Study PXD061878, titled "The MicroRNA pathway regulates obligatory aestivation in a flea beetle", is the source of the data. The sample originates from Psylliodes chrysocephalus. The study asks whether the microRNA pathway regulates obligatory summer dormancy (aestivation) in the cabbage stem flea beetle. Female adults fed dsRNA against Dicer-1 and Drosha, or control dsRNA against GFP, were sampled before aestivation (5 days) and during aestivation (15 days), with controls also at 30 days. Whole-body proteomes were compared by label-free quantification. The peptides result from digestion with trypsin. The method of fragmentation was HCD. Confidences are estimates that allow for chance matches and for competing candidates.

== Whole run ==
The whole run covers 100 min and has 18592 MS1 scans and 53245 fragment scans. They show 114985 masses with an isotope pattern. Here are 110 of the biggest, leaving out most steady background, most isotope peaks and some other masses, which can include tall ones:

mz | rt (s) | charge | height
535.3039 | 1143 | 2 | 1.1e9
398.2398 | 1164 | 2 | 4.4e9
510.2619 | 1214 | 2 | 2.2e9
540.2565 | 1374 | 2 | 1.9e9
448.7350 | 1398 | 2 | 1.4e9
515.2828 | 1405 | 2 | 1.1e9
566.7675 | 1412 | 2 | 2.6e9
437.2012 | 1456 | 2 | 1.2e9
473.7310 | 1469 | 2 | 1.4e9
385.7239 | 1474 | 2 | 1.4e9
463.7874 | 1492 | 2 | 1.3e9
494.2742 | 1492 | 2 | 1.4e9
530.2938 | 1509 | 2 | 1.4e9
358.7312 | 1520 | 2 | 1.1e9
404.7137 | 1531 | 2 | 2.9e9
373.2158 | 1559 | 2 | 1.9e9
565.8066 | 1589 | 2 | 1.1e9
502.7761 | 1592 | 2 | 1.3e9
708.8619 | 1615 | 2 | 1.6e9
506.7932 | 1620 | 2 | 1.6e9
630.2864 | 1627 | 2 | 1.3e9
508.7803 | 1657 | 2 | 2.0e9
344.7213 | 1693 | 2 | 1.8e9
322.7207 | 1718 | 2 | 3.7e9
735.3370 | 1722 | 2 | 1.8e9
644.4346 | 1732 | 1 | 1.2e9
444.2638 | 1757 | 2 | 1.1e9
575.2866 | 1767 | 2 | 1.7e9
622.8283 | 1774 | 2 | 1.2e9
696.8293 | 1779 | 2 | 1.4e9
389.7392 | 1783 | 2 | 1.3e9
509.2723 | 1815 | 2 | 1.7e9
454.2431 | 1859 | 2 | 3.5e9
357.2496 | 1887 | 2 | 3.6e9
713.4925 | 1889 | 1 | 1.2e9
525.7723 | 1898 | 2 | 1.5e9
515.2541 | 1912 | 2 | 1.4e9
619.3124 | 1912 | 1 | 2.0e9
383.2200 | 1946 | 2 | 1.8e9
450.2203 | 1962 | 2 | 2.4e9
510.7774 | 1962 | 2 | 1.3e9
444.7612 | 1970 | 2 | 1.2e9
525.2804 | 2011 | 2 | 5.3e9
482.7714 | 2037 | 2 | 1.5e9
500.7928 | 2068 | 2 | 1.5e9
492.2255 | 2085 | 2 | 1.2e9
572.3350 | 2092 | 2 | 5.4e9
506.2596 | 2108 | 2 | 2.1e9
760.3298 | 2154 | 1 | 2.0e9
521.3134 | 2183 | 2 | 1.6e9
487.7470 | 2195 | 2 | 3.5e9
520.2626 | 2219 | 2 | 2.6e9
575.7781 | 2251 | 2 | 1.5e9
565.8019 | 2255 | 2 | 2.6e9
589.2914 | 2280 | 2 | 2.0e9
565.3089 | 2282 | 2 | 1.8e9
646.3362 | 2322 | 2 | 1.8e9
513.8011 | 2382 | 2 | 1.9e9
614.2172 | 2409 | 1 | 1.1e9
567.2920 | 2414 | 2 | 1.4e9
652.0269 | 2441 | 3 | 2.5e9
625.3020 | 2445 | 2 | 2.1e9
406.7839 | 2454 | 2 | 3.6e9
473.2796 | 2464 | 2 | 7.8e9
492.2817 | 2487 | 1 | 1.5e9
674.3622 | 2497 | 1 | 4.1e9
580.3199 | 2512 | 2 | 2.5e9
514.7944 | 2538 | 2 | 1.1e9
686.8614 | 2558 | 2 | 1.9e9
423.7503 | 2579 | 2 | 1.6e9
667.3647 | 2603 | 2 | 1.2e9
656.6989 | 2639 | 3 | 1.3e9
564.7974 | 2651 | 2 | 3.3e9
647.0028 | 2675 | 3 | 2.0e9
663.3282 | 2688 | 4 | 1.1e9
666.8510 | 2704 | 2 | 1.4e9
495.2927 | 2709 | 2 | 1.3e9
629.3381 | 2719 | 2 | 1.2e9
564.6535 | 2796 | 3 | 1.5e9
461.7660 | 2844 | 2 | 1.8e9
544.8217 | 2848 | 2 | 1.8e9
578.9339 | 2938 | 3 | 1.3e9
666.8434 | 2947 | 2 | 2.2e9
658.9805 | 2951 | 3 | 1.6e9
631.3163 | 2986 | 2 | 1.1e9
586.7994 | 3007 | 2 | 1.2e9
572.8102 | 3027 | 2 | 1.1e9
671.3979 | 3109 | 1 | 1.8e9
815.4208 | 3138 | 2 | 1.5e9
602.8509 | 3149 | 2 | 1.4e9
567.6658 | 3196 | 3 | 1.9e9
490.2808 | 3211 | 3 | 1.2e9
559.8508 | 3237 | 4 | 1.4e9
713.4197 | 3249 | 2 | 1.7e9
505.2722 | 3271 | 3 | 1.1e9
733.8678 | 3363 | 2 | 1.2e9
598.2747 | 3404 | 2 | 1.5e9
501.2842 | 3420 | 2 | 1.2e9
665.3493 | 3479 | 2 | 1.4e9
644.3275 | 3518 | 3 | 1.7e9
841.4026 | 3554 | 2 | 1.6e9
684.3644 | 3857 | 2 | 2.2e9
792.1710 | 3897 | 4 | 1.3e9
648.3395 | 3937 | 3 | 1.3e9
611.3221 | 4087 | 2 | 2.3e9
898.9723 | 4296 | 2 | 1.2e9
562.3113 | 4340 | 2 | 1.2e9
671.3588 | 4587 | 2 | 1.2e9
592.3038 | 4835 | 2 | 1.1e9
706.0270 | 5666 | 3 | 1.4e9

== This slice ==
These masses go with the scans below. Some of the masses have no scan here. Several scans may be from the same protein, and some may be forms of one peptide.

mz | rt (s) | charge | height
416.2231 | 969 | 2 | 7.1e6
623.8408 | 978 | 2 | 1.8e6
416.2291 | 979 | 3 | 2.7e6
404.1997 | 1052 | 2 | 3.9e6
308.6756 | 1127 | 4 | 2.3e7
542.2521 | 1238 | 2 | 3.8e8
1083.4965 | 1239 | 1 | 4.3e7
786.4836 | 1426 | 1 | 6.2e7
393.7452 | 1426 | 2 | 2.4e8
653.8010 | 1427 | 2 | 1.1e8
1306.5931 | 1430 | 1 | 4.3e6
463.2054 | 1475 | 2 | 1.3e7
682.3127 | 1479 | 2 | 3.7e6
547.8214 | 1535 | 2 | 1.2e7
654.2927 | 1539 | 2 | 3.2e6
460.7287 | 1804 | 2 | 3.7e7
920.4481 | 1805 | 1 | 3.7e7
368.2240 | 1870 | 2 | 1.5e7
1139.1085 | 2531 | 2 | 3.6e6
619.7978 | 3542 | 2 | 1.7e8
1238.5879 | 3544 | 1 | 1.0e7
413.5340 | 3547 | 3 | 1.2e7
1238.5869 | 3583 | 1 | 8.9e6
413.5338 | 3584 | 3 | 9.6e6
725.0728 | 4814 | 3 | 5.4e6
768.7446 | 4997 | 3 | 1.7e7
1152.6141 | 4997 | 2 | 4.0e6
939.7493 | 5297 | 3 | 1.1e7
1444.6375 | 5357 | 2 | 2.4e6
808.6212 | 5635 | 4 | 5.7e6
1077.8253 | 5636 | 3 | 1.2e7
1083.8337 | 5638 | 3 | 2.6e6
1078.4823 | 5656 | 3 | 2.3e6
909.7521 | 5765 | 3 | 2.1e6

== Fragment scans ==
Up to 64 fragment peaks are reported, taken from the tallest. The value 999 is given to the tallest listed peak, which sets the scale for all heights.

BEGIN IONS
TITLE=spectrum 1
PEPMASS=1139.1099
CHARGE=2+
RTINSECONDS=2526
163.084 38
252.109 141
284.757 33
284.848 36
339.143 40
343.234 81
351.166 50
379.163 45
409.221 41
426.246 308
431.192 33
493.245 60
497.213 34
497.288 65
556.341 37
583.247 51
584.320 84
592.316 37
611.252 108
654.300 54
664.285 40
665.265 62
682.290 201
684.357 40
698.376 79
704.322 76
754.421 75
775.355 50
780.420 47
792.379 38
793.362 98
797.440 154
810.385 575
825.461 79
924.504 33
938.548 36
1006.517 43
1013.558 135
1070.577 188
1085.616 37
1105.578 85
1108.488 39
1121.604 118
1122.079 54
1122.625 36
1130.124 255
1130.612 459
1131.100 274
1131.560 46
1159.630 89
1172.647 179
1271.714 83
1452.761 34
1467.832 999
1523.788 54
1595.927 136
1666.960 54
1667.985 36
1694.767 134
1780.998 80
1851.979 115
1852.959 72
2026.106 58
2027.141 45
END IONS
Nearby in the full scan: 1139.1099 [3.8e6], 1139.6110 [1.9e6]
Best match: HNSGTNAKPVVSFIAGLSAPPGR
Confidence in the match: 0.99
Protein: Succinate--CoA ligase [ADP/GDP-forming] subunit alpha, mitochondrial (PSYICH_LOCUS4634, A0A9P0GB49)
Annotated peaks:
252.109,b2
339.143,b3
409.221,y4-NH3
426.246,y4
497.213,b5
497.288,y5
584.320,y6
611.252,b6
654.300,a7
664.285,b7-H2O
665.265,b7-NH3
682.290,b7
754.421,y8
792.379,b8-H2O
793.362,b8-NH3
810.385,b8
825.461,y9
938.548,y10
1006.517,b10
1013.558,y21++
1070.577,y22++
1085.616,y11
1105.578,b11
1130.612,prec-NH3++
1172.647,y12
1271.714,y13
1452.761,b14
1467.832,y15
1523.788,b15
1595.927,y16
1666.960,y17
1780.998,y18
1851.979,b19
2026.106,y21

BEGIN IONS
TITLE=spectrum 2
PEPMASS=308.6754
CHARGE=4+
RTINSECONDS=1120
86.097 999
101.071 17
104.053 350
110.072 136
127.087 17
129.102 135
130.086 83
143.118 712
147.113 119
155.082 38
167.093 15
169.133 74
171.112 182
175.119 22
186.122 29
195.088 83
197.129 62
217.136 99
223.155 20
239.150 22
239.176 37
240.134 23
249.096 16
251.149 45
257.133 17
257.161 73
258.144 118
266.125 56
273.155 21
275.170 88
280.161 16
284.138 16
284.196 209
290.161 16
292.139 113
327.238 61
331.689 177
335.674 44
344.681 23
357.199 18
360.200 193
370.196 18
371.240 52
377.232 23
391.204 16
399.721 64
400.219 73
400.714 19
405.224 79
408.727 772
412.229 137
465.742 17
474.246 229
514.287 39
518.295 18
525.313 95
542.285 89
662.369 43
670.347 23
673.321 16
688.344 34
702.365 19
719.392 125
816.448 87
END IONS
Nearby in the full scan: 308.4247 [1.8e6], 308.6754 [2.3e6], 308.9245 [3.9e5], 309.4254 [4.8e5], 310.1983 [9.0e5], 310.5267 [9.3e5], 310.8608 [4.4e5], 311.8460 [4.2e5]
Best match: IGIMPGHIHQK with an M+1 precursor
Confidence in the match: 0.99
Protein: Succinate--CoA ligase [ADP/GDP-forming] subunit alpha, mitochondrial (PSYICH_LOCUS4634, A0A9P0GB49)
Annotated peaks:
86.097,imm(L/I)
101.071,imm(Q)
104.053,imm(M)
110.072,imm(H)
127.087,int PG-CO
129.102,y1-H2O
130.086,y1-NH3
143.118,a2
147.113,y1
155.082,int PG
167.093,int GH-CO
171.112,b2
195.088,int GH
223.155,int HI-CO
251.149,int HI
257.161,y2-H2O
258.144,y2-NH3
266.125,int HQ
275.170,y2
284.196,b3
292.139,int PGH
331.689,y5++
344.681,b7-H2O++
360.200,y6++
405.224,int PGHI
408.727,y7++
412.229,y3
474.246,y8++
525.313,y4
542.285,int PGHIH
662.369,y5
702.365,y6-NH3
719.392,y6
816.448,y7

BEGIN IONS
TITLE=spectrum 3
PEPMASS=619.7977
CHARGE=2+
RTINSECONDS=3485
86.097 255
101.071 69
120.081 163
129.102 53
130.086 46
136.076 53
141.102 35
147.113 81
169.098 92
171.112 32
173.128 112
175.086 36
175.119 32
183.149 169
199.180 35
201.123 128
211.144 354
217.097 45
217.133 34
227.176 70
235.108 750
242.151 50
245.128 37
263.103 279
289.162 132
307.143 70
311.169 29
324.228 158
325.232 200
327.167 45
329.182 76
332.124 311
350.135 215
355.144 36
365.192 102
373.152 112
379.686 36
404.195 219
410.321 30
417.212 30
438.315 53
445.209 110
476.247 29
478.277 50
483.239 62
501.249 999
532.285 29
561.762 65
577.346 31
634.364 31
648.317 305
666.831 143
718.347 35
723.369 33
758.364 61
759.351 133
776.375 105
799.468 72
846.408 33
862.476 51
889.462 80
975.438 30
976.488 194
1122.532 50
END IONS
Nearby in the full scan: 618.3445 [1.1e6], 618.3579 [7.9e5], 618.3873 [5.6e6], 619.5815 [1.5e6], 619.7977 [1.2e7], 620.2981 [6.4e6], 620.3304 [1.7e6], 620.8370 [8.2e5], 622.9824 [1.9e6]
Best match: DFSLQFPPC(cam)K
Confidence in the match: 0.99
Protein: Uncharacterized protein (PSYICH_LOCUS2975, A0A9P0CKX7)
Annotated peaks:
86.097,imm(L/I)
101.071,imm(Q)
120.081,imm(F)
129.102,y1-H2O
130.086,y1-NH3
147.113,y1
173.128,int SL-CO
201.123,int SL
217.133,int FP-CO
235.108,a2
242.151,int LQ
245.128,int FP
263.103,b2
307.143,y2
311.169,int SLQ-H2O
329.182,int SLQ
332.124,b3-H2O
350.135,b3
355.144,int PPC(cam)
404.195,y3
445.209,b4-H2O
476.247,int FSLQ
483.239,y4-H2O
501.249,y4
648.317,y5
759.351,y6-NH3
776.375,y6
889.462,y7
976.488,y8

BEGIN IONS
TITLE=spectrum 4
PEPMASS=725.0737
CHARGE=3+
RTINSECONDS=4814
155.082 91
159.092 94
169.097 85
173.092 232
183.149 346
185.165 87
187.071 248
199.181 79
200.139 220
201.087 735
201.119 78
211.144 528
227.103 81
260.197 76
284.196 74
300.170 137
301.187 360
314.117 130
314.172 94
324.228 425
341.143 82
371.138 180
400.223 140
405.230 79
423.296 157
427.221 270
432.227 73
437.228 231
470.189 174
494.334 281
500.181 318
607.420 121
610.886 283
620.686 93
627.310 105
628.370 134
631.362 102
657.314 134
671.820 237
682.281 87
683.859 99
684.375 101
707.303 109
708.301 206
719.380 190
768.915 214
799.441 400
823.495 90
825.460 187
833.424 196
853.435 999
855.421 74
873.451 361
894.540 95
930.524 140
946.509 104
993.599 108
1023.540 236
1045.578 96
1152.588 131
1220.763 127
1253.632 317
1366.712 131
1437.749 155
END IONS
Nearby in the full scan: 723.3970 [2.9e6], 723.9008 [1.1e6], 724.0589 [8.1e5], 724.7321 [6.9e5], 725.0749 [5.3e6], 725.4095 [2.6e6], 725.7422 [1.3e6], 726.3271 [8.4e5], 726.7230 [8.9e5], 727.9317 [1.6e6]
Best match: AEIPLIVAITEGIPVHDMVR
Confidence in the match: 0.99
Protein: a variant or close relative of Succinate--CoA ligase [ADP/GDP-forming] subunit alpha, mitochondrial (PSYICH_LOCUS4634, A0A9P0GB49)
Annotated peaks:
173.092,a2
201.087,b2
284.196,int IVA
314.172,b3
324.228,int IPL
405.230,y3
423.296,int PLIV
427.221,y7++
494.334,int PLIVA
607.420,int PLIVAI
620.686,y17+++
657.314,y5
683.859,y12++
719.380,y13++
768.915,y14++
825.460,y15++
853.435,y7
930.524,y17++
1023.540,y9
1152.588,y10
1253.632,y11
1366.712,y12
1437.749,y13

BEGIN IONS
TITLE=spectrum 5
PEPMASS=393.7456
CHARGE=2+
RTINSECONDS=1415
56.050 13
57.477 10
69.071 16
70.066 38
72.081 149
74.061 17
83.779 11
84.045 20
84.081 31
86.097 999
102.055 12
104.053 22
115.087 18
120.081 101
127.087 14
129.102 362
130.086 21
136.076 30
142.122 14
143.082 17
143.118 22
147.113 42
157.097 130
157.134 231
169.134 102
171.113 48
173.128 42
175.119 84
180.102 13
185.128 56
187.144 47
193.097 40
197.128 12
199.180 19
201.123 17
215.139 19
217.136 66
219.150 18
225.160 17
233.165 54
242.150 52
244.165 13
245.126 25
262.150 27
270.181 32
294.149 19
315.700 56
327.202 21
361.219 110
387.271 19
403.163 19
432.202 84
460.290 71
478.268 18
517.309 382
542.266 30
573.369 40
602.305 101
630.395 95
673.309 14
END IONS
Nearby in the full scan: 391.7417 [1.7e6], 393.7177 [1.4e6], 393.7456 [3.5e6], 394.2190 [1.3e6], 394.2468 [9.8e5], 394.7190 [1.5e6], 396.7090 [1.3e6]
Best match: GVIGVVSR
Confidence in the match: 0.99
Protein: Succinate--CoA ligase [ADP/GDP-forming] subunit alpha, mitochondrial (PSYICH_LOCUS4634, A0A9P0GB49)
Annotated peaks:
72.081,imm(V)
86.097,imm(L/I)
129.102,a2
143.118,int IG-CO
157.097,b2
171.113,int IG
175.119,y1
245.126,y2-NH3
262.150,y2
270.181,b3
315.700,y6++
327.202,b4
361.219,y3
460.290,y4
517.309,y5
630.395,y6

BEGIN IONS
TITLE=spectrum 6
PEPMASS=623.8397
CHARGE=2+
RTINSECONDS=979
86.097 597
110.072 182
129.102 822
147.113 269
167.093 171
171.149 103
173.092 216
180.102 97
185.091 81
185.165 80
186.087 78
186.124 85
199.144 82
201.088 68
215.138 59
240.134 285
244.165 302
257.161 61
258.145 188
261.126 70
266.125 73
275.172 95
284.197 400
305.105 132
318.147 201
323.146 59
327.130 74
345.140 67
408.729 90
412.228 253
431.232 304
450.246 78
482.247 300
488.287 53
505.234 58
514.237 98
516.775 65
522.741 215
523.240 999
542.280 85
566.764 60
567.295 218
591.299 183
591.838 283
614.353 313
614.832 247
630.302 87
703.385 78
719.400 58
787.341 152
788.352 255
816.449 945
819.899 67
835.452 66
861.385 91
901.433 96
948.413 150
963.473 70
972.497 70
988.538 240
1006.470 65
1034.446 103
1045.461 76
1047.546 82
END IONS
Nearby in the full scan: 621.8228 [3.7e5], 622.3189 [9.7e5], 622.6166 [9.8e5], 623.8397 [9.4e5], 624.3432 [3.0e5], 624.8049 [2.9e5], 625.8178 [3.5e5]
Best match: IGIM(ox)PGHIHQK
Confidence in the match: 0.99
Protein: Succinate--CoA ligase [ADP/GDP-forming] subunit alpha, mitochondrial (PSYICH_LOCUS4634, A0A9P0GB49)
Annotated peaks:
86.097,imm(L/I)
110.072,imm(H)
129.102,y1-H2O
147.113,y1
257.161,y2-H2O
258.145,y2-NH3
275.172,y2
284.197,b3
318.147,int GIM(ox)
408.729,y7++
412.228,y3
431.232,b4
450.246,y8-CH4SO++
482.247,y8++
542.280,b10-NH3++
567.295,y10++
591.838,prec-CH4SO++
614.832,prec-H2O++
719.400,y6
816.449,y7
835.452,b8
963.473,y8
972.497,b9

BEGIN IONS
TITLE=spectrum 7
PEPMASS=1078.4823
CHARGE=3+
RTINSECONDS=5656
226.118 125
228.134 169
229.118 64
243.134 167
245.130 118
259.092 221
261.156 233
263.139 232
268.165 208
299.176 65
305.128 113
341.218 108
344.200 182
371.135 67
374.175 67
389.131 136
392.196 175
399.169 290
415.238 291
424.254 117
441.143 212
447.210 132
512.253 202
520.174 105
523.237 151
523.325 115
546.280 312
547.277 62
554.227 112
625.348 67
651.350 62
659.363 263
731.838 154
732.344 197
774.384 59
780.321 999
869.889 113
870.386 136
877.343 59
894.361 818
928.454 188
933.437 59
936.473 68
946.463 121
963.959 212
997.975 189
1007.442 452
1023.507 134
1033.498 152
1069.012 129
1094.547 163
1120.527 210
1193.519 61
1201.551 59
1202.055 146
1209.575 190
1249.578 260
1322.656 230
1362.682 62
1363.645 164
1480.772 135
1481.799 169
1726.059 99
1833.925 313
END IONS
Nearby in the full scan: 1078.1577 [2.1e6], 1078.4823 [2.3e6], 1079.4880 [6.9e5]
Best match: IVMAMIDTAC(cam)SSTVEEMLELLNPC(cam)MMNK with an M+2 precursor
Confidence in the match: 0.90
Protein: Uncharacterized protein (PSYICH_LOCUS2975, A0A9P0CKX7)
Annotated peaks:
228.134,int LN
229.118,int ID
243.134,int LE
245.130,int MI
259.092,int EE
261.156,y2
341.218,int LLN
344.200,b3
374.175,int EML
389.131,int PC(cam)M
392.196,y3
415.238,b4
447.210,int MAMI
520.174,int PC(cam)MM
523.237,y4
546.280,b5
659.363,b6
774.384,b7
780.321,y6
877.343,y7-NH3
894.361,y7
928.454,b9-H2O
946.463,b9
1007.442,y8
1120.527,y9
1193.519,b11
1249.578,y10
1362.682,y11

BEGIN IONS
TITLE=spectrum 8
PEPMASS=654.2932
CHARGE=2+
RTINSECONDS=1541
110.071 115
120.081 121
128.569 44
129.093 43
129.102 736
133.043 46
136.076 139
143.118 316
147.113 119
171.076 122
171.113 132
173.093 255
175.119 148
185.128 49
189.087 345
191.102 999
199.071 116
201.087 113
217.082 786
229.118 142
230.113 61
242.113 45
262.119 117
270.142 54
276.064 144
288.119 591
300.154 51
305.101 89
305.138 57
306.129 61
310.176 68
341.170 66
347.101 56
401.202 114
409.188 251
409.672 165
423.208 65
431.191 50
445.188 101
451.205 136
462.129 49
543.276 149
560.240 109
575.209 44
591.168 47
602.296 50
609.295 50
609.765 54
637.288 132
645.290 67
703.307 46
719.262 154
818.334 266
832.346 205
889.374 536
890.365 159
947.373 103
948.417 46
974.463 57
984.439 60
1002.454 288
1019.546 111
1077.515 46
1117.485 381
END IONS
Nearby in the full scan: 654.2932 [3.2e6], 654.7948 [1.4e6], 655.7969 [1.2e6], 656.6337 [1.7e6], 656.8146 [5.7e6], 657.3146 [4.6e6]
Best match: GLKEDC(cam)DALN(deam)TA
Confidence in the match: 0.99
Protein: Uncharacterized protein (PSYICH_LOCUS2975, A0A9P0CKX7)
Annotated peaks:
133.043,imm(C(cam))
143.118,a2
171.113,b2
173.093,y2-H2O
185.128,int AL
189.087,int N(deam)T-CO
191.102,y2
199.071,int N(deam)T-H2O
217.082,int N(deam)T
229.118,int LN(deam)
276.064,int DC(cam)
288.119,y3-H2O
300.154,int DAL
306.129,y3
347.101,int C(cam)DA
401.202,y4-H2O
409.672,b7++
445.188,b8++
462.129,int DC(cam)DA
543.276,b5
560.240,y10-H2O++
609.765,b11++
645.290,prec-H2O++
703.307,b6
818.334,b7
889.374,b8
974.463,a9
984.439,b9-H2O
1002.454,b9
1117.485,b10

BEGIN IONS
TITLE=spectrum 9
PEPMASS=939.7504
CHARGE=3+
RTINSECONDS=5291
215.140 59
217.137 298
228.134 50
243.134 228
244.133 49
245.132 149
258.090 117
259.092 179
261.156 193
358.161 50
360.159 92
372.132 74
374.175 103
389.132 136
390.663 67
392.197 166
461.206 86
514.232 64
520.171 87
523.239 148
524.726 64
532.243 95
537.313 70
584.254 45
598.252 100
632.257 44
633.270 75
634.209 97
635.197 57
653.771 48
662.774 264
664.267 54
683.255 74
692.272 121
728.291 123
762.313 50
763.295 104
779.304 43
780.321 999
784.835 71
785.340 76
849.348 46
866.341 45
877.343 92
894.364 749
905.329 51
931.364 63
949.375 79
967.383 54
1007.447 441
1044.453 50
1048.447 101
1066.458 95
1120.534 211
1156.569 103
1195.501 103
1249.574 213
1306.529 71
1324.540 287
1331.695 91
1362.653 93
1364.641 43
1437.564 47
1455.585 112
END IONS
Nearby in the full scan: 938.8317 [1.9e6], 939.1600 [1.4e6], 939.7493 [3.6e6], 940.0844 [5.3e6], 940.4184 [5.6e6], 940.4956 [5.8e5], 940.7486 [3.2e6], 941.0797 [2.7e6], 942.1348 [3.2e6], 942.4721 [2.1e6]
Best match: MIDTAC(cam)SSTVEEMLELLNPC(cam)MMNK
Confidence in the match: 0.99
Protein: Uncharacterized protein (PSYICH_LOCUS2975, A0A9P0CKX7)
Annotated peaks:
215.140,int LE-CO
217.137,a2
228.134,int LN
243.134,int LE
244.133,y2-NH3
245.132,b2
258.090,int PC(cam)
259.092,int EE
261.156,y2
358.161,int VEE
360.159,b3
372.132,int NPC(cam)
374.175,int EML
389.132,int PC(cam)M
390.663,y6++
392.197,y3
461.206,b4
514.232,b5-H2O
520.171,int PC(cam)MM
523.239,y4
532.243,b5
692.272,b6
763.295,y6-NH3
779.304,b7
780.321,y6
866.341,b8
877.343,y7-NH3
894.364,y7
949.375,b9-H2O
967.383,b9
1007.447,y8
1048.447,b10-H2O
1066.458,b10
1120.534,y9
1195.501,b11
1249.574,y10
1306.529,b12-H2O
1324.540,b12
1362.653,y11
1437.564,b13-H2O
1455.585,b13

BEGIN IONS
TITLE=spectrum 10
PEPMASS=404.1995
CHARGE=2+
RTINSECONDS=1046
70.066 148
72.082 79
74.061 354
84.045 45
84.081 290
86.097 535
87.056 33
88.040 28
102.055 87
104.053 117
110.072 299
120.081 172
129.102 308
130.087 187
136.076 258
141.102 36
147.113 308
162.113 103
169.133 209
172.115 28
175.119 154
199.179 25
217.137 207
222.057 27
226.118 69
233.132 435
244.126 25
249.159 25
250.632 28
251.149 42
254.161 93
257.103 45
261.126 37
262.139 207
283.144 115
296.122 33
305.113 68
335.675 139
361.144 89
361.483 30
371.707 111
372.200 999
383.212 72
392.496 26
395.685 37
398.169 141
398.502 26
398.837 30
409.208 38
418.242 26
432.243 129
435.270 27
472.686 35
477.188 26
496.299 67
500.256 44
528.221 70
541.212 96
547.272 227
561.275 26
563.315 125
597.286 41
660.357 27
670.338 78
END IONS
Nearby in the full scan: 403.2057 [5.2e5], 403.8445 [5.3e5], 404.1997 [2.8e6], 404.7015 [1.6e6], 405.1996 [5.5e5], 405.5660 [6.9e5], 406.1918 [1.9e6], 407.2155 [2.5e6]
Best match: M(ox)LDGIDK
Confidence in the match: 0.99
Protein: Uncharacterized protein (PSYICH_LOCUS2975, A0A9P0CKX7)
Annotated peaks:
84.081,imm(K-NH3)
86.097,imm(L/I)
88.040,imm(D)
104.053,imm(M)
129.102,y1-H2O
130.087,y1-NH3
147.113,y1
233.132,a2
244.126,y2-H2O
261.126,b2
262.139,y2
372.200,prec-CH4SO++
395.685,prec-NH3++
432.243,y4
547.272,y5
597.286,b6-CH4SO
660.357,y6

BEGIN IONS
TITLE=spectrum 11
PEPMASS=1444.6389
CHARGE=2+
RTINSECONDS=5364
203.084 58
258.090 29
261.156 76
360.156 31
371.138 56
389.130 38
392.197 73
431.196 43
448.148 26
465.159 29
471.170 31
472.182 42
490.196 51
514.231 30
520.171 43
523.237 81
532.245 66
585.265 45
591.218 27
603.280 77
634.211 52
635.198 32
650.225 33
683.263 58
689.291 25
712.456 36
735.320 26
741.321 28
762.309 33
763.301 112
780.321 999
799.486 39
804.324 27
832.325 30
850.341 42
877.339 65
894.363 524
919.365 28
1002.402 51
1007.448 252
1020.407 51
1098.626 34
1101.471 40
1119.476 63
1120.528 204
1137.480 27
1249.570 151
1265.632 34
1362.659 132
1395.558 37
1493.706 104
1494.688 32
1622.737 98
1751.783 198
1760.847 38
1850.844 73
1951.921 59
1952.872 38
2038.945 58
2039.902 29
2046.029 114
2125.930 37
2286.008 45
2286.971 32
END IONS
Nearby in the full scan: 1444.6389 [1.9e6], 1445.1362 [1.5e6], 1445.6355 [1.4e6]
Relative to scan 9, the neutral mass is about 71.03 Da heavier. The peaks in common include scan 9's y3, y4, y6, y7, y8, y9, y10 and y11. Moved by the same mass: that scan's b3 to 431.196 (b4 here), b4 to 532.245 (b5 here), b5 to 603.280 (b6 here), b6 to 763.301 (b7 here), b7 to 850.341 (b8 here).
Best match: AMIDTAC(cam)SSTVEEMLELLNPC(cam)MMNK
Confidence in the match: 0.99
Protein: Uncharacterized protein (PSYICH_LOCUS2975, A0A9P0CKX7)
Annotated peaks:
203.084,b2
258.090,int PC(cam)
261.156,y2
360.156,int MID
389.130,int PC(cam)M
392.197,y3
431.196,b4
448.148,int DTAC(cam)
514.231,b5-H2O
520.171,int PC(cam)MM
523.237,y4
532.245,b5
585.265,b6-H2O
603.280,b6
634.211,int PC(cam)MMN
683.263,y5
735.320,a7
763.301,b7
780.321,y6
832.325,b8-H2O
850.341,b8
877.339,y7-NH3
894.363,y7
919.365,b9-H2O
1007.448,y8
1020.407,b10-H2O
1119.476,b11-H2O
1120.528,y9
1137.480,b11
1249.570,y10
1362.659,y11
1395.558,b13
1493.706,y12
1622.737,y13
1751.783,y14
1850.844,y15
1951.921,y16
2038.945,y17
2125.930,y18
2286.008,y19

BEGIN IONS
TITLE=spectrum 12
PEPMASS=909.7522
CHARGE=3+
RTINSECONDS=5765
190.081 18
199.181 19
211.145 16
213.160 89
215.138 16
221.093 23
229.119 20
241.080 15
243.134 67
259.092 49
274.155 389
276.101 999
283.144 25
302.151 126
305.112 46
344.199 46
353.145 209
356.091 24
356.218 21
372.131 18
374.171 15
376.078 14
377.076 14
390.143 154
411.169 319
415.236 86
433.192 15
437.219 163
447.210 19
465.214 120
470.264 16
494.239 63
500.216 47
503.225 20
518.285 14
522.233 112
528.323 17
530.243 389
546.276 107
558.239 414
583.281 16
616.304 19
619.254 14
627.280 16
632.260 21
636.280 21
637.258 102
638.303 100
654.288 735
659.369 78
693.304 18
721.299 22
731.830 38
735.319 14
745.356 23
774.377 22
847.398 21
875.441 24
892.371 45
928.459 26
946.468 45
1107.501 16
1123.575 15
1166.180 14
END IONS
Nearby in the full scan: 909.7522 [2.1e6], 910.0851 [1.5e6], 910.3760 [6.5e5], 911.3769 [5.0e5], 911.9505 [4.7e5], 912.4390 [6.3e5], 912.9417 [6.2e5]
Best match: IVMAMIDTAC(cam)SSTVEEMLELLNPC(cam)
Confidence in the match: 0.99
Protein: Uncharacterized protein (PSYICH_LOCUS2975, A0A9P0CKX7)
Annotated peaks:
213.160,b2
276.101,y2
302.151,int VMA
344.199,b3
356.218,int LEL
372.131,y3-H2O
374.171,int EML
390.143,y3
415.236,b4
433.192,int VMAM
447.210,int MAMI
503.225,y4
518.285,a5
546.276,b5
616.304,y5
659.369,b6
745.356,y6
774.377,b7
875.441,b8
928.459,b9-H2O
946.468,b9

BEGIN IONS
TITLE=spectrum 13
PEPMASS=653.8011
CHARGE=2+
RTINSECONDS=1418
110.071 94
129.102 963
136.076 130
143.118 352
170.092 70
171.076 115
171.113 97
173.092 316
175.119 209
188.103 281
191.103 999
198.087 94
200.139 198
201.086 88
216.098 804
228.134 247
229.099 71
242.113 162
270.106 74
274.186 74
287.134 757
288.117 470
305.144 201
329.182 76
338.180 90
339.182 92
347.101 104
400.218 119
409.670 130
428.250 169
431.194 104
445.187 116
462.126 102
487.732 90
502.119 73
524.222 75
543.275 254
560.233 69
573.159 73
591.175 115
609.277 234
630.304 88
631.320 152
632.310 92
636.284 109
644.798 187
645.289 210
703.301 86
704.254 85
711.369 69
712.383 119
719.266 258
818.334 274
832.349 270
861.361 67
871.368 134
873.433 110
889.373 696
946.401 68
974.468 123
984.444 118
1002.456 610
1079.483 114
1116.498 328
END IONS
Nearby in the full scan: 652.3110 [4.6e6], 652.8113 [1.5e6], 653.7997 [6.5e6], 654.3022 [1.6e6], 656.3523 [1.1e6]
Compared with scan 8, this peptide measures about 0.98 Da lighter. Shared peaks include that scan's b5, b6, b7, b7++, b8, b8++, b9 and y2. Moved by the same mass, divided by the ion's charge: that scan's b10 to 1116.498, b11++ to 609.277, y3 to 305.144.
Best match: GLKEDC(cam)DALNTA
Confidence in the match: 0.99
Protein: Uncharacterized protein (PSYICH_LOCUS2975, A0A9P0CKX7)
Annotated peaks:
143.118,a2
171.113,b2
173.092,y2-H2O
188.103,int NT-CO
191.103,y2
198.087,int NT-H2O
200.139,int LN-CO
216.098,int NT
228.134,int LN
287.134,y3-H2O
288.117,y3-NH3
305.144,y3
329.182,int LNT
347.101,int C(cam)DA
400.218,y4-H2O
409.670,b7++
428.250,b4
445.187,b8++
462.126,int DC(cam)DA
543.275,b5
560.233,y10-NH3++
609.277,b11++
644.798,prec-H2O++
645.289,prec-NH3++
703.301,b6
818.334,b7
871.368,b8-H2O
889.373,b8
984.444,b9-H2O
1002.456,b9
1116.498,b10

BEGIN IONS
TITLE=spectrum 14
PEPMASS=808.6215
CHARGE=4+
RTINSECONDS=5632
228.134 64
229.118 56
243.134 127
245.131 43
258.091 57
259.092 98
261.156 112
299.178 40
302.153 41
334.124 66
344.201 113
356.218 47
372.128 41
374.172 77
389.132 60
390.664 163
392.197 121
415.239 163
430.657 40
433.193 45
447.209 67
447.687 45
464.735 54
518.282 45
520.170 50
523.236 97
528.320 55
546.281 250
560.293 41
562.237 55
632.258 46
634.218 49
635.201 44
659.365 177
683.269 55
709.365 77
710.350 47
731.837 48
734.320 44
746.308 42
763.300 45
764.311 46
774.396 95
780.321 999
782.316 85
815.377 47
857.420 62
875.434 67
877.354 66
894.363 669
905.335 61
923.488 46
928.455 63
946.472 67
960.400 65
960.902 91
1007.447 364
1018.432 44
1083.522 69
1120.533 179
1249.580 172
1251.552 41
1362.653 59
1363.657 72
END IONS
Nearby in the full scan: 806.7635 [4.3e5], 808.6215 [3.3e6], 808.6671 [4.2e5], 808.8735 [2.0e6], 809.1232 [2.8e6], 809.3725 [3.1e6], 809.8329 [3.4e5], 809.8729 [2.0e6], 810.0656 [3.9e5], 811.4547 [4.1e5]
Compared with scan 11, this peptide measures about 343.19 Da heavier. Shared peaks include scan 11's y4, y5, y6, y7, y8, y9, y10 and y11. Moved by the same mass: scan 11's b2 to 546.281 (b5 here), b4 to 774.396 (b7 here), b5 to 875.434 (b8 here), b6 to 946.472 (b9 here).
Best match: IVMAMIDTAC(cam)SSTVEEMLELLNPC(cam)MMNK
Confidence in the match: 0.99
Protein: Uncharacterized protein (PSYICH_LOCUS2975, A0A9P0CKX7)
Annotated peaks:
228.134,int LN
229.118,int ID
243.134,int LE
245.131,int MI
258.091,int PC(cam)
259.092,int EE
261.156,y2
302.153,int VMA
334.124,int MAM
344.201,b3
356.218,int LEL
374.172,int EML
389.132,int PC(cam)M
390.664,y6++
392.197,y3
415.239,b4
433.193,int VMAM
447.209,int MAMI
447.687,y7++
518.282,a5
520.170,int PC(cam)MM
523.236,y4
546.281,b5
634.218,int PC(cam)MMN
659.365,b6
683.269,y5
763.300,y6-NH3
774.396,b7
780.321,y6
857.420,b8-H2O
875.434,b8
894.363,y7
928.455,b9-H2O
946.472,b9
1007.447,y8
1120.533,y9
1249.580,y10
1362.653,y11
1363.657,y11 M+1

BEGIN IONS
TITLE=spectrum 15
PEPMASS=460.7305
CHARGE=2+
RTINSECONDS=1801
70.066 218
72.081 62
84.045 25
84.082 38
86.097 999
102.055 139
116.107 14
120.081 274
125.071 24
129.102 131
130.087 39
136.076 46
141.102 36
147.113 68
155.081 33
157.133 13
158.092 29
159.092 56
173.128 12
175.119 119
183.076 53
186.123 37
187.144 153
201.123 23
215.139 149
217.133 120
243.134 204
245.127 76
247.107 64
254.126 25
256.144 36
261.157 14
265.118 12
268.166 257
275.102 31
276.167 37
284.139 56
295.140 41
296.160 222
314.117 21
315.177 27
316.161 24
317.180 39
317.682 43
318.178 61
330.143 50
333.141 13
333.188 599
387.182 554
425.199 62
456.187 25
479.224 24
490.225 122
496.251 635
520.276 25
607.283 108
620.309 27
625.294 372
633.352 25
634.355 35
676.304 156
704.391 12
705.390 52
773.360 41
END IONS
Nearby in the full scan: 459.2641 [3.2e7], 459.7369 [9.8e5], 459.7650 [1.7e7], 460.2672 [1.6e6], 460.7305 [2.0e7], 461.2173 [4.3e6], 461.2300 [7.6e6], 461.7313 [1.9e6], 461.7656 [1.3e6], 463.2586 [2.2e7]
Best match: (pyro)-QAIEYGTR
Confidence in the match: 0.90
Protein: Succinate--CoA ligase [ADP/GDP-forming] subunit alpha, mitochondrial (PSYICH_LOCUS4634, A0A9P0GB49)
Annotated peaks:
84.045,a1
86.097,imm(L/I)
102.055,imm(E)
136.076,imm(Y)
155.081,a2
158.092,y1-NH3
175.119,y1
183.076,b2
215.139,int IE-CO
243.134,int IE
268.166,a3
276.167,y2
296.160,b3
315.177,y3-H2O
316.161,y3-NH3
333.188,y3
425.199,b4
479.224,y4-NH3
496.251,y4
607.283,y5-H2O
625.294,y5

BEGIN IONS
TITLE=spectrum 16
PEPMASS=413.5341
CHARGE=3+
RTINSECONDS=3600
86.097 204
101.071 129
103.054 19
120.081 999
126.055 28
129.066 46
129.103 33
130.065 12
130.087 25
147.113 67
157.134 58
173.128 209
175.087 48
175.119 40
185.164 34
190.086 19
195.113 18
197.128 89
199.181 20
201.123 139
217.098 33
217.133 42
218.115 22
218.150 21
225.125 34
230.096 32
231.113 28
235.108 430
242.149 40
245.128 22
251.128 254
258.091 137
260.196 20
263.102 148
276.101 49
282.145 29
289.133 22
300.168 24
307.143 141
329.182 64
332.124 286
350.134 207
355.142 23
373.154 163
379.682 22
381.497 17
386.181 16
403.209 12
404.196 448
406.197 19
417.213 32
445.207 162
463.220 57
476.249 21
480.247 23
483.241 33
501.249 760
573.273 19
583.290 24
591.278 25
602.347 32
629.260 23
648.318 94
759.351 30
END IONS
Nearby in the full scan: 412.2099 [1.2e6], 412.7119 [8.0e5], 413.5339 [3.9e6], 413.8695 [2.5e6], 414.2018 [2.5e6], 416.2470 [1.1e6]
The same neutral mass as scan 3, in a different charge state, but 2 min later. The peaks in common include scan 3's b2, b3, y1, y2, y3, y4 and y5.
Best match: DFSLQFPPC(cam)K
Confidence in the match: 0.99
Protein: Uncharacterized protein (PSYICH_LOCUS2975, A0A9P0CKX7)
Annotated peaks:
86.097,imm(L/I)
101.071,imm(Q)
120.081,imm(F)
129.103,y1-H2O
130.087,y1-NH3
147.113,y1
173.128,int SL-CO
195.113,int PP
201.123,int SL
217.133,int FP-CO
230.096,int PC(cam)-CO
235.108,a2
242.149,int LQ
245.128,int FP
251.128,y4++
258.091,int PC(cam)
263.102,b2
289.133,y2-H2O
307.143,y2
329.182,int SLQ
332.124,b3-H2O
350.134,b3
355.142,int PPC(cam)
404.196,y3
445.207,b4-H2O
463.220,b4
476.249,int FSLQ
483.241,y4-H2O
501.249,y4
591.278,b5
648.318,y5
759.351,y6-NH3

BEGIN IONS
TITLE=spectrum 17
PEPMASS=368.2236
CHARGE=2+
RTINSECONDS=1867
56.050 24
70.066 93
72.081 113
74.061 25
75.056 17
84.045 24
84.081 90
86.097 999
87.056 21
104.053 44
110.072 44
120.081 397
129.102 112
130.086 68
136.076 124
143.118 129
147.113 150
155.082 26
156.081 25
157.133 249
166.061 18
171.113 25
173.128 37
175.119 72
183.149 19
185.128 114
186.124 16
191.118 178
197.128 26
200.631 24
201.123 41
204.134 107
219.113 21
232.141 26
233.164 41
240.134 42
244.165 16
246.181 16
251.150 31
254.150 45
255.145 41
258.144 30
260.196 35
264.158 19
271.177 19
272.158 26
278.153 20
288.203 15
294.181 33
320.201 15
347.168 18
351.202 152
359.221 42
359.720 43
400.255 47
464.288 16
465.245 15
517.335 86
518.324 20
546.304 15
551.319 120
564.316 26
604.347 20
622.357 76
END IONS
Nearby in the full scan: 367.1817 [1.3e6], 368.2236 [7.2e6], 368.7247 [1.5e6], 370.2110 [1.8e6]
Best match: LASLFGK
Confidence in the match: 0.99
Protein: long-chain-fatty-acid--CoA ligase (PSYICH_LOCUS5757, A0A9P0GBF2)
Annotated peaks:
84.081,imm(K-NH3)
86.097,imm(L/I)
120.081,imm(F)
129.102,y1-H2O
130.086,y1-NH3
147.113,y1
157.133,a2
173.128,int SL-CO
185.128,b2
186.124,y2-H2O
201.123,int SL
204.134,y2
244.165,a3
254.150,b3-H2O
272.158,b3
351.202,y3
359.221,prec-H2O++
464.288,y4
551.319,y5
604.347,y6-H2O
622.357,y6

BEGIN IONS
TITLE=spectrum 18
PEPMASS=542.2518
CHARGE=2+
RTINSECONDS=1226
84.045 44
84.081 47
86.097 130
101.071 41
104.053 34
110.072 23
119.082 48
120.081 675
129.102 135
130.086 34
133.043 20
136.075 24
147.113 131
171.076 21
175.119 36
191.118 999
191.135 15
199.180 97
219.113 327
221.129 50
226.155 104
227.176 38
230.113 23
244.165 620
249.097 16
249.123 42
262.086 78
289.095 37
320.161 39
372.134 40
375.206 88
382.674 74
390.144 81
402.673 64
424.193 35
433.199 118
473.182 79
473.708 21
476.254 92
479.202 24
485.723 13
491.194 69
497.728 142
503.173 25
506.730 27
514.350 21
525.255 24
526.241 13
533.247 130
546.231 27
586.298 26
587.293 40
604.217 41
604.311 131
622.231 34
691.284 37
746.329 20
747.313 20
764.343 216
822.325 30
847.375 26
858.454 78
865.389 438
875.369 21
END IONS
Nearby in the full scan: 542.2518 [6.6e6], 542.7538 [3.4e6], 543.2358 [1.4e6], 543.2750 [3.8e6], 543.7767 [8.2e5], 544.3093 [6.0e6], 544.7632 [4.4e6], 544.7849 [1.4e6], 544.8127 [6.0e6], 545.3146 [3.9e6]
Best match: AFTC(cam)QTMPK
Confidence in the match: 0.99
Protein: Uncharacterized protein (PSYICH_LOCUS2975, A0A9P0CKX7)
Annotated peaks:
84.045,imm(Q-NH3)
84.081,imm(K-NH3)
101.071,imm(Q)
104.053,imm(M)
120.081,imm(F)
129.102,y1-H2O
130.086,y1-NH3
133.043,imm(C(cam))
147.113,y1
191.118,a2
219.113,b2
221.129,int FT-CO
226.155,y2-H2O
230.113,int QT
244.165,y2
249.123,int FT
262.086,int TC(cam)
289.095,int C(cam)Q
320.161,b3
372.134,int TC(cam)Q-H2O
375.206,y3
382.674,y6++
390.144,int TC(cam)Q
424.193,y7-H2O++
433.199,y7++
476.254,y4
491.194,int TC(cam)QT
497.728,y8-H2O++
506.730,y8++
533.247,prec-H2O++
586.298,y5-H2O
604.311,y5
691.284,b6-H2O
746.329,y6-H2O
747.313,y6-NH3
764.343,y6
822.325,b7-H2O
847.375,y7-H2O
865.389,y7

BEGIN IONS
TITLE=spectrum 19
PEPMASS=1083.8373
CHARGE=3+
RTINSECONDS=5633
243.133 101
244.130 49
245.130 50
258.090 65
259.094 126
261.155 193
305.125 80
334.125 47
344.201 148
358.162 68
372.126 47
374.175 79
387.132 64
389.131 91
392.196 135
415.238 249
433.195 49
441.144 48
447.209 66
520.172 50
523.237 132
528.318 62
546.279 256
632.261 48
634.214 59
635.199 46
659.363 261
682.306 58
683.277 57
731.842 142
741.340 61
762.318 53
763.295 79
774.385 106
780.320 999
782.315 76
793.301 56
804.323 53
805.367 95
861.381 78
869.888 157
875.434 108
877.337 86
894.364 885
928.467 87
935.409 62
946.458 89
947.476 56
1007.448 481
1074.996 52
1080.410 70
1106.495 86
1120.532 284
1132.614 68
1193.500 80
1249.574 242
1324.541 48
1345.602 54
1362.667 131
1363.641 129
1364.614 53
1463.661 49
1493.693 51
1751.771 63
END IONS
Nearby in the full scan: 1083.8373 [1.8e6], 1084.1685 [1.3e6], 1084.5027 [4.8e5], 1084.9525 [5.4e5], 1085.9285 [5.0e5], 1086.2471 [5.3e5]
Best match: IVMAMIDTAC(cam)SSTVEEM(ox)LELLNPC(cam)MMNK with an M+2 precursor
Confidence in the match: 0.90
Protein: Uncharacterized protein (PSYICH_LOCUS2975, A0A9P0CKX7)
Annotated peaks:
243.133,int LE
244.130,y2-NH3
245.130,int MI
258.090,int PC(cam)
259.094,int EE
261.155,y2
334.125,int MAM
344.201,b3
358.162,int VEE
389.131,int PC(cam)M
392.196,y3
415.238,b4
433.195,int VMAM
447.209,int MAMI
520.172,int PC(cam)MM
523.237,y4
546.279,b5
634.214,int PC(cam)MMN
659.363,b6
763.295,y6-NH3
774.385,b7
780.320,y6
875.434,b8
877.337,y7-NH3
894.364,y7
928.467,b9-H2O
1007.448,y8
1106.495,b10
1120.532,y9
1249.574,y10
1362.667,y11

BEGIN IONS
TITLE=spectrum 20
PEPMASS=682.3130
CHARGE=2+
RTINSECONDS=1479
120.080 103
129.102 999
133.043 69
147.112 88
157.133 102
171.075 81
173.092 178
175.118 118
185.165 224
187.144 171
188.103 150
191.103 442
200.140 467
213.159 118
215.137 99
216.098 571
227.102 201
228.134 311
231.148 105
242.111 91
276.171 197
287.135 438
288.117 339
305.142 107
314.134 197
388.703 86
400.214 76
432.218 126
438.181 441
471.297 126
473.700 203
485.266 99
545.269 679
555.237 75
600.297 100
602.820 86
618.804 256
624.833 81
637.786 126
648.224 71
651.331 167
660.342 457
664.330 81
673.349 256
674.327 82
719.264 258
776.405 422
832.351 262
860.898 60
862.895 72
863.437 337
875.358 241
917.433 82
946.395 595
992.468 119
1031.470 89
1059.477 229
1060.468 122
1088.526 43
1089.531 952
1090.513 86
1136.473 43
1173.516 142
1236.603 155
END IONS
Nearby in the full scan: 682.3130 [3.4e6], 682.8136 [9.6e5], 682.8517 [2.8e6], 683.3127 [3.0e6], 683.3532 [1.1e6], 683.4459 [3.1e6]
Compared with scan 13, this peptide measures about 57.02 Da heavier. The peaks in common include that scan's y2 and y3. Moved by the same mass, divided by the ion's charge: scan 13's b2 to 228.134, b4 to 485.266, b5 to 600.297, b7 to 875.358, b7++ to 438.181.
Best match: (cam)-GLKEDC(cam)DALNTA
Confidence in the match: 0.50
Protein: Uncharacterized protein (PSYICH_LOCUS2975, A0A9P0CKX7), if the peptide is right
Annotated peaks:
133.043,imm(C(cam))
173.092,y2-H2O
191.103,y2
200.140,a2
228.134,b2
287.135,y3-H2O
288.117,y3-NH3
305.142,y3
400.214,y4-H2O
438.181,b7++
473.700,b8++
485.266,b4
600.297,b5
637.786,b11++
875.358,b7
946.395,b8
1059.477,b9
1173.516,b10

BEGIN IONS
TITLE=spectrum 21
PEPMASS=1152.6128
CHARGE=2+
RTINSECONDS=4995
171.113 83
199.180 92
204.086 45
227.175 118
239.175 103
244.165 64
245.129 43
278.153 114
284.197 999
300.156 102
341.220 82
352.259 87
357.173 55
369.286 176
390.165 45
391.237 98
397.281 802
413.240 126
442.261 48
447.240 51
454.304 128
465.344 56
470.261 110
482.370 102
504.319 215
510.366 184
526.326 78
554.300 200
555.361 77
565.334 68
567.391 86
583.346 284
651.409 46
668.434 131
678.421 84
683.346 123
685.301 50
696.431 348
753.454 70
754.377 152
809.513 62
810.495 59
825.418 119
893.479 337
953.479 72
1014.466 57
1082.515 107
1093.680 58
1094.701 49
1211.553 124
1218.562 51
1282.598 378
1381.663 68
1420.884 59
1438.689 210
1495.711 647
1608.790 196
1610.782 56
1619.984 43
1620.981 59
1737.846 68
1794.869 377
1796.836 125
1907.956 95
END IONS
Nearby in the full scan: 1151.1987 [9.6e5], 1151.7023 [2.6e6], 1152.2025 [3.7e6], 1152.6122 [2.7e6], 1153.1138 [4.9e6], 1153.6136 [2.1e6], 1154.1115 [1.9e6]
Best match: GIILIGEIGGVAEEQAAEYLMK
Confidence in the match: 0.99
Protein: Succinate--CoA ligase [ADP/GDP-forming] subunit alpha, mitochondrial (PSYICH_LOCUS4634, A0A9P0GB49)
Annotated peaks:
171.113,b2
199.180,int II-CO
227.175,int II
278.153,y2
284.197,b3
300.156,int IGE
369.286,a4
391.237,y3
397.281,b4
413.240,int LIGE
482.370,a5
510.366,b5
554.300,y4
567.391,b6
668.434,a7
678.421,b7-H2O
683.346,y5
696.431,b7
754.377,y6
809.513,b8
825.418,y7
953.479,y8
1082.515,y9
1211.553,y10
1282.598,y11
1381.663,y12
1438.689,y13
1495.711,y14
1608.790,y15
1737.846,y16
1794.869,y17
1907.956,y18

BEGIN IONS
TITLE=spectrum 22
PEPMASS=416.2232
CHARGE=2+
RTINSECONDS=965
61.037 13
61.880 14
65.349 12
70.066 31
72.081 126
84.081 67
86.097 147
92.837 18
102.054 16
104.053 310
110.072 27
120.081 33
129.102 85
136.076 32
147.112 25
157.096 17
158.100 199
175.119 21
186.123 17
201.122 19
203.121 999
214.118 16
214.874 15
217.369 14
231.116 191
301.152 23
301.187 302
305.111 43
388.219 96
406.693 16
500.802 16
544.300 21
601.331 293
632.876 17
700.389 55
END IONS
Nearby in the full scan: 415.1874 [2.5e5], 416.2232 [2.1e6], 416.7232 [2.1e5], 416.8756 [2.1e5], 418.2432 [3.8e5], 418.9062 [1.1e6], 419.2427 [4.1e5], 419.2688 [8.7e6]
Best match: MVGGVSPGK
Confidence in the match: 0.99
Protein: Succinate--CoA ligase [ADP/GDP-forming] subunit alpha, mitochondrial (PSYICH_LOCUS4634, A0A9P0GB49)
Annotated peaks:
70.066,imm(P)
72.081,imm(V)
84.081,imm(K-NH3)
104.053,imm(M)
129.102,y1-H2O
147.112,y1
157.096,int VG
186.123,y2-H2O
203.121,a2
214.118,int VGG
231.116,b2
301.152,int GGVS
301.187,y3
388.219,y4
601.331,y7

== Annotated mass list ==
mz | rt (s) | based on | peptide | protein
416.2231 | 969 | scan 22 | MVGGVSPGK | Succinate--CoA ligase [ADP/GDP-forming] subunit alpha, mitochondrial (A0A9P0GB49)
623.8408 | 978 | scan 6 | IGIM(ox)PGHIHQK | Succinate--CoA ligase [ADP/GDP-forming] subunit alpha, mitochondrial (A0A9P0GB49)
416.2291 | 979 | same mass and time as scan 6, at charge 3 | IGIM(ox)PGHIHQK | Succinate--CoA ligase [ADP/GDP-forming] subunit alpha, mitochondrial (A0A9P0GB49)
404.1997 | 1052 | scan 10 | M(ox)LDGIDK | Uncharacterized protein (A0A9P0CKX7)
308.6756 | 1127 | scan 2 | IGIMPGHIHQK with an M+1 precursor | Succinate--CoA ligase [ADP/GDP-forming] subunit alpha, mitochondrial (A0A9P0GB49)
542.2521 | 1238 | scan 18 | AFTC(cam)QTMPK | Uncharacterized protein (A0A9P0CKX7)
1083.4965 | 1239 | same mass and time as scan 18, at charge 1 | AFTC(cam)QTMPK | Uncharacterized protein (A0A9P0CKX7)
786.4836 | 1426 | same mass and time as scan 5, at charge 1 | GVIGVVSR | Succinate--CoA ligase [ADP/GDP-forming] subunit alpha, mitochondrial (A0A9P0GB49)
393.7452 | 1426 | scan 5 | GVIGVVSR | Succinate--CoA ligase [ADP/GDP-forming] subunit alpha, mitochondrial (A0A9P0GB49)
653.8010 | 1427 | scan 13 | GLKEDC(cam)DALNTA | Uncharacterized protein (A0A9P0CKX7)
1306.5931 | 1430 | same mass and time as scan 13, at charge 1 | GLKEDC(cam)DALNTA | Uncharacterized protein (A0A9P0CKX7)
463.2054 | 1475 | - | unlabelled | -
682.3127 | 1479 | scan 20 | (cam)-GLKEDC(cam)DALNTA (uncertain) | Uncharacterized protein (A0A9P0CKX7), if the peptide is right
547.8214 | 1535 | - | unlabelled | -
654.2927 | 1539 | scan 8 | GLKEDC(cam)DALN(deam)TA | Uncharacterized protein (A0A9P0CKX7)
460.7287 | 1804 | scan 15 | (pyro)-QAIEYGTR | Succinate--CoA ligase [ADP/GDP-forming] subunit alpha, mitochondrial (A0A9P0GB49)
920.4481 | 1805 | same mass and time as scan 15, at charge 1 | (pyro)-QAIEYGTR | Succinate--CoA ligase [ADP/GDP-forming] subunit alpha, mitochondrial (A0A9P0GB49)
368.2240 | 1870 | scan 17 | LASLFGK | long-chain-fatty-acid--CoA ligase (A0A9P0GBF2)
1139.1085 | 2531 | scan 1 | HNSGTNAKPVVSFIAGLSAPPGR | Succinate--CoA ligase [ADP/GDP-forming] subunit alpha, mitochondrial (A0A9P0GB49)
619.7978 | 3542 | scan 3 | DFSLQFPPC(cam)K | Uncharacterized protein (A0A9P0CKX7)
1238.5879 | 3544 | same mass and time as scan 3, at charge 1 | DFSLQFPPC(cam)K | Uncharacterized protein (A0A9P0CKX7)
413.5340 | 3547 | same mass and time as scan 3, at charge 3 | DFSLQFPPC(cam)K | Uncharacterized protein (A0A9P0CKX7)
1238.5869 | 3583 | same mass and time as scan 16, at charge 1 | DFSLQFPPC(cam)K | Uncharacterized protein (A0A9P0CKX7)
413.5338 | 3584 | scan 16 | DFSLQFPPC(cam)K | Uncharacterized protein (A0A9P0CKX7)
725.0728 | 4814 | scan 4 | AEIPLIVAITEGIPVHDMVR | a variant or close relative of Succinate--CoA ligase [ADP/GDP-forming] subunit alpha, mitochondrial (A0A9P0GB49)
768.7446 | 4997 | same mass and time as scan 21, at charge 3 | GIILIGEIGGVAEEQAAEYLMK | Succinate--CoA ligase [ADP/GDP-forming] subunit alpha, mitochondrial (A0A9P0GB49)
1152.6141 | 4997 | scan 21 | GIILIGEIGGVAEEQAAEYLMK | Succinate--CoA ligase [ADP/GDP-forming] subunit alpha, mitochondrial (A0A9P0GB49)
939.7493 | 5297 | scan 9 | MIDTAC(cam)SSTVEEMLELLNPC(cam)MMNK | Uncharacterized protein (A0A9P0CKX7)
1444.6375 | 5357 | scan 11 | AMIDTAC(cam)SSTVEEMLELLNPC(cam)MMNK | Uncharacterized protein (A0A9P0CKX7)
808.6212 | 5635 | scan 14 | IVMAMIDTAC(cam)SSTVEEMLELLNPC(cam)MMNK | Uncharacterized protein (A0A9P0CKX7)
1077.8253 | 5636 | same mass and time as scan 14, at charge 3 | IVMAMIDTAC(cam)SSTVEEMLELLNPC(cam)MMNK | Uncharacterized protein (A0A9P0CKX7)
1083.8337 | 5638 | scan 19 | IVMAMIDTAC(cam)SSTVEEM(ox)LELLNPC(cam)MMNK with an M+2 precursor | Uncharacterized protein (A0A9P0CKX7)
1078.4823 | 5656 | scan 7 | IVMAMIDTAC(cam)SSTVEEMLELLNPC(cam)MMNK with an M+2 precursor | Uncharacterized protein (A0A9P0CKX7)
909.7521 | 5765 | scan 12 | IVMAMIDTAC(cam)SSTVEEMLELLNPC(cam) | Uncharacterized protein (A0A9P0CKX7)

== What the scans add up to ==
- Scans 1, 2, 4, 5, 6, 15, 21 and 22: 7 peptides of Succinate--CoA ligase [ADP/GDP-forming] subunit alpha, mitochondrial (PSYICH_LOCUS4634, A0A9P0GB49) or of its close relatives.
- Scans 3, 7, 8, 9, 10, 11, 12, 13, 14, 16, 18 and 19: 8 peptides of Uncharacterized protein (PSYICH_LOCUS2975, A0A9P0CKX7). These scans cover residues 126-163, 180-188 and 213-231 of its 231 residues. Scan 20 may belong here too.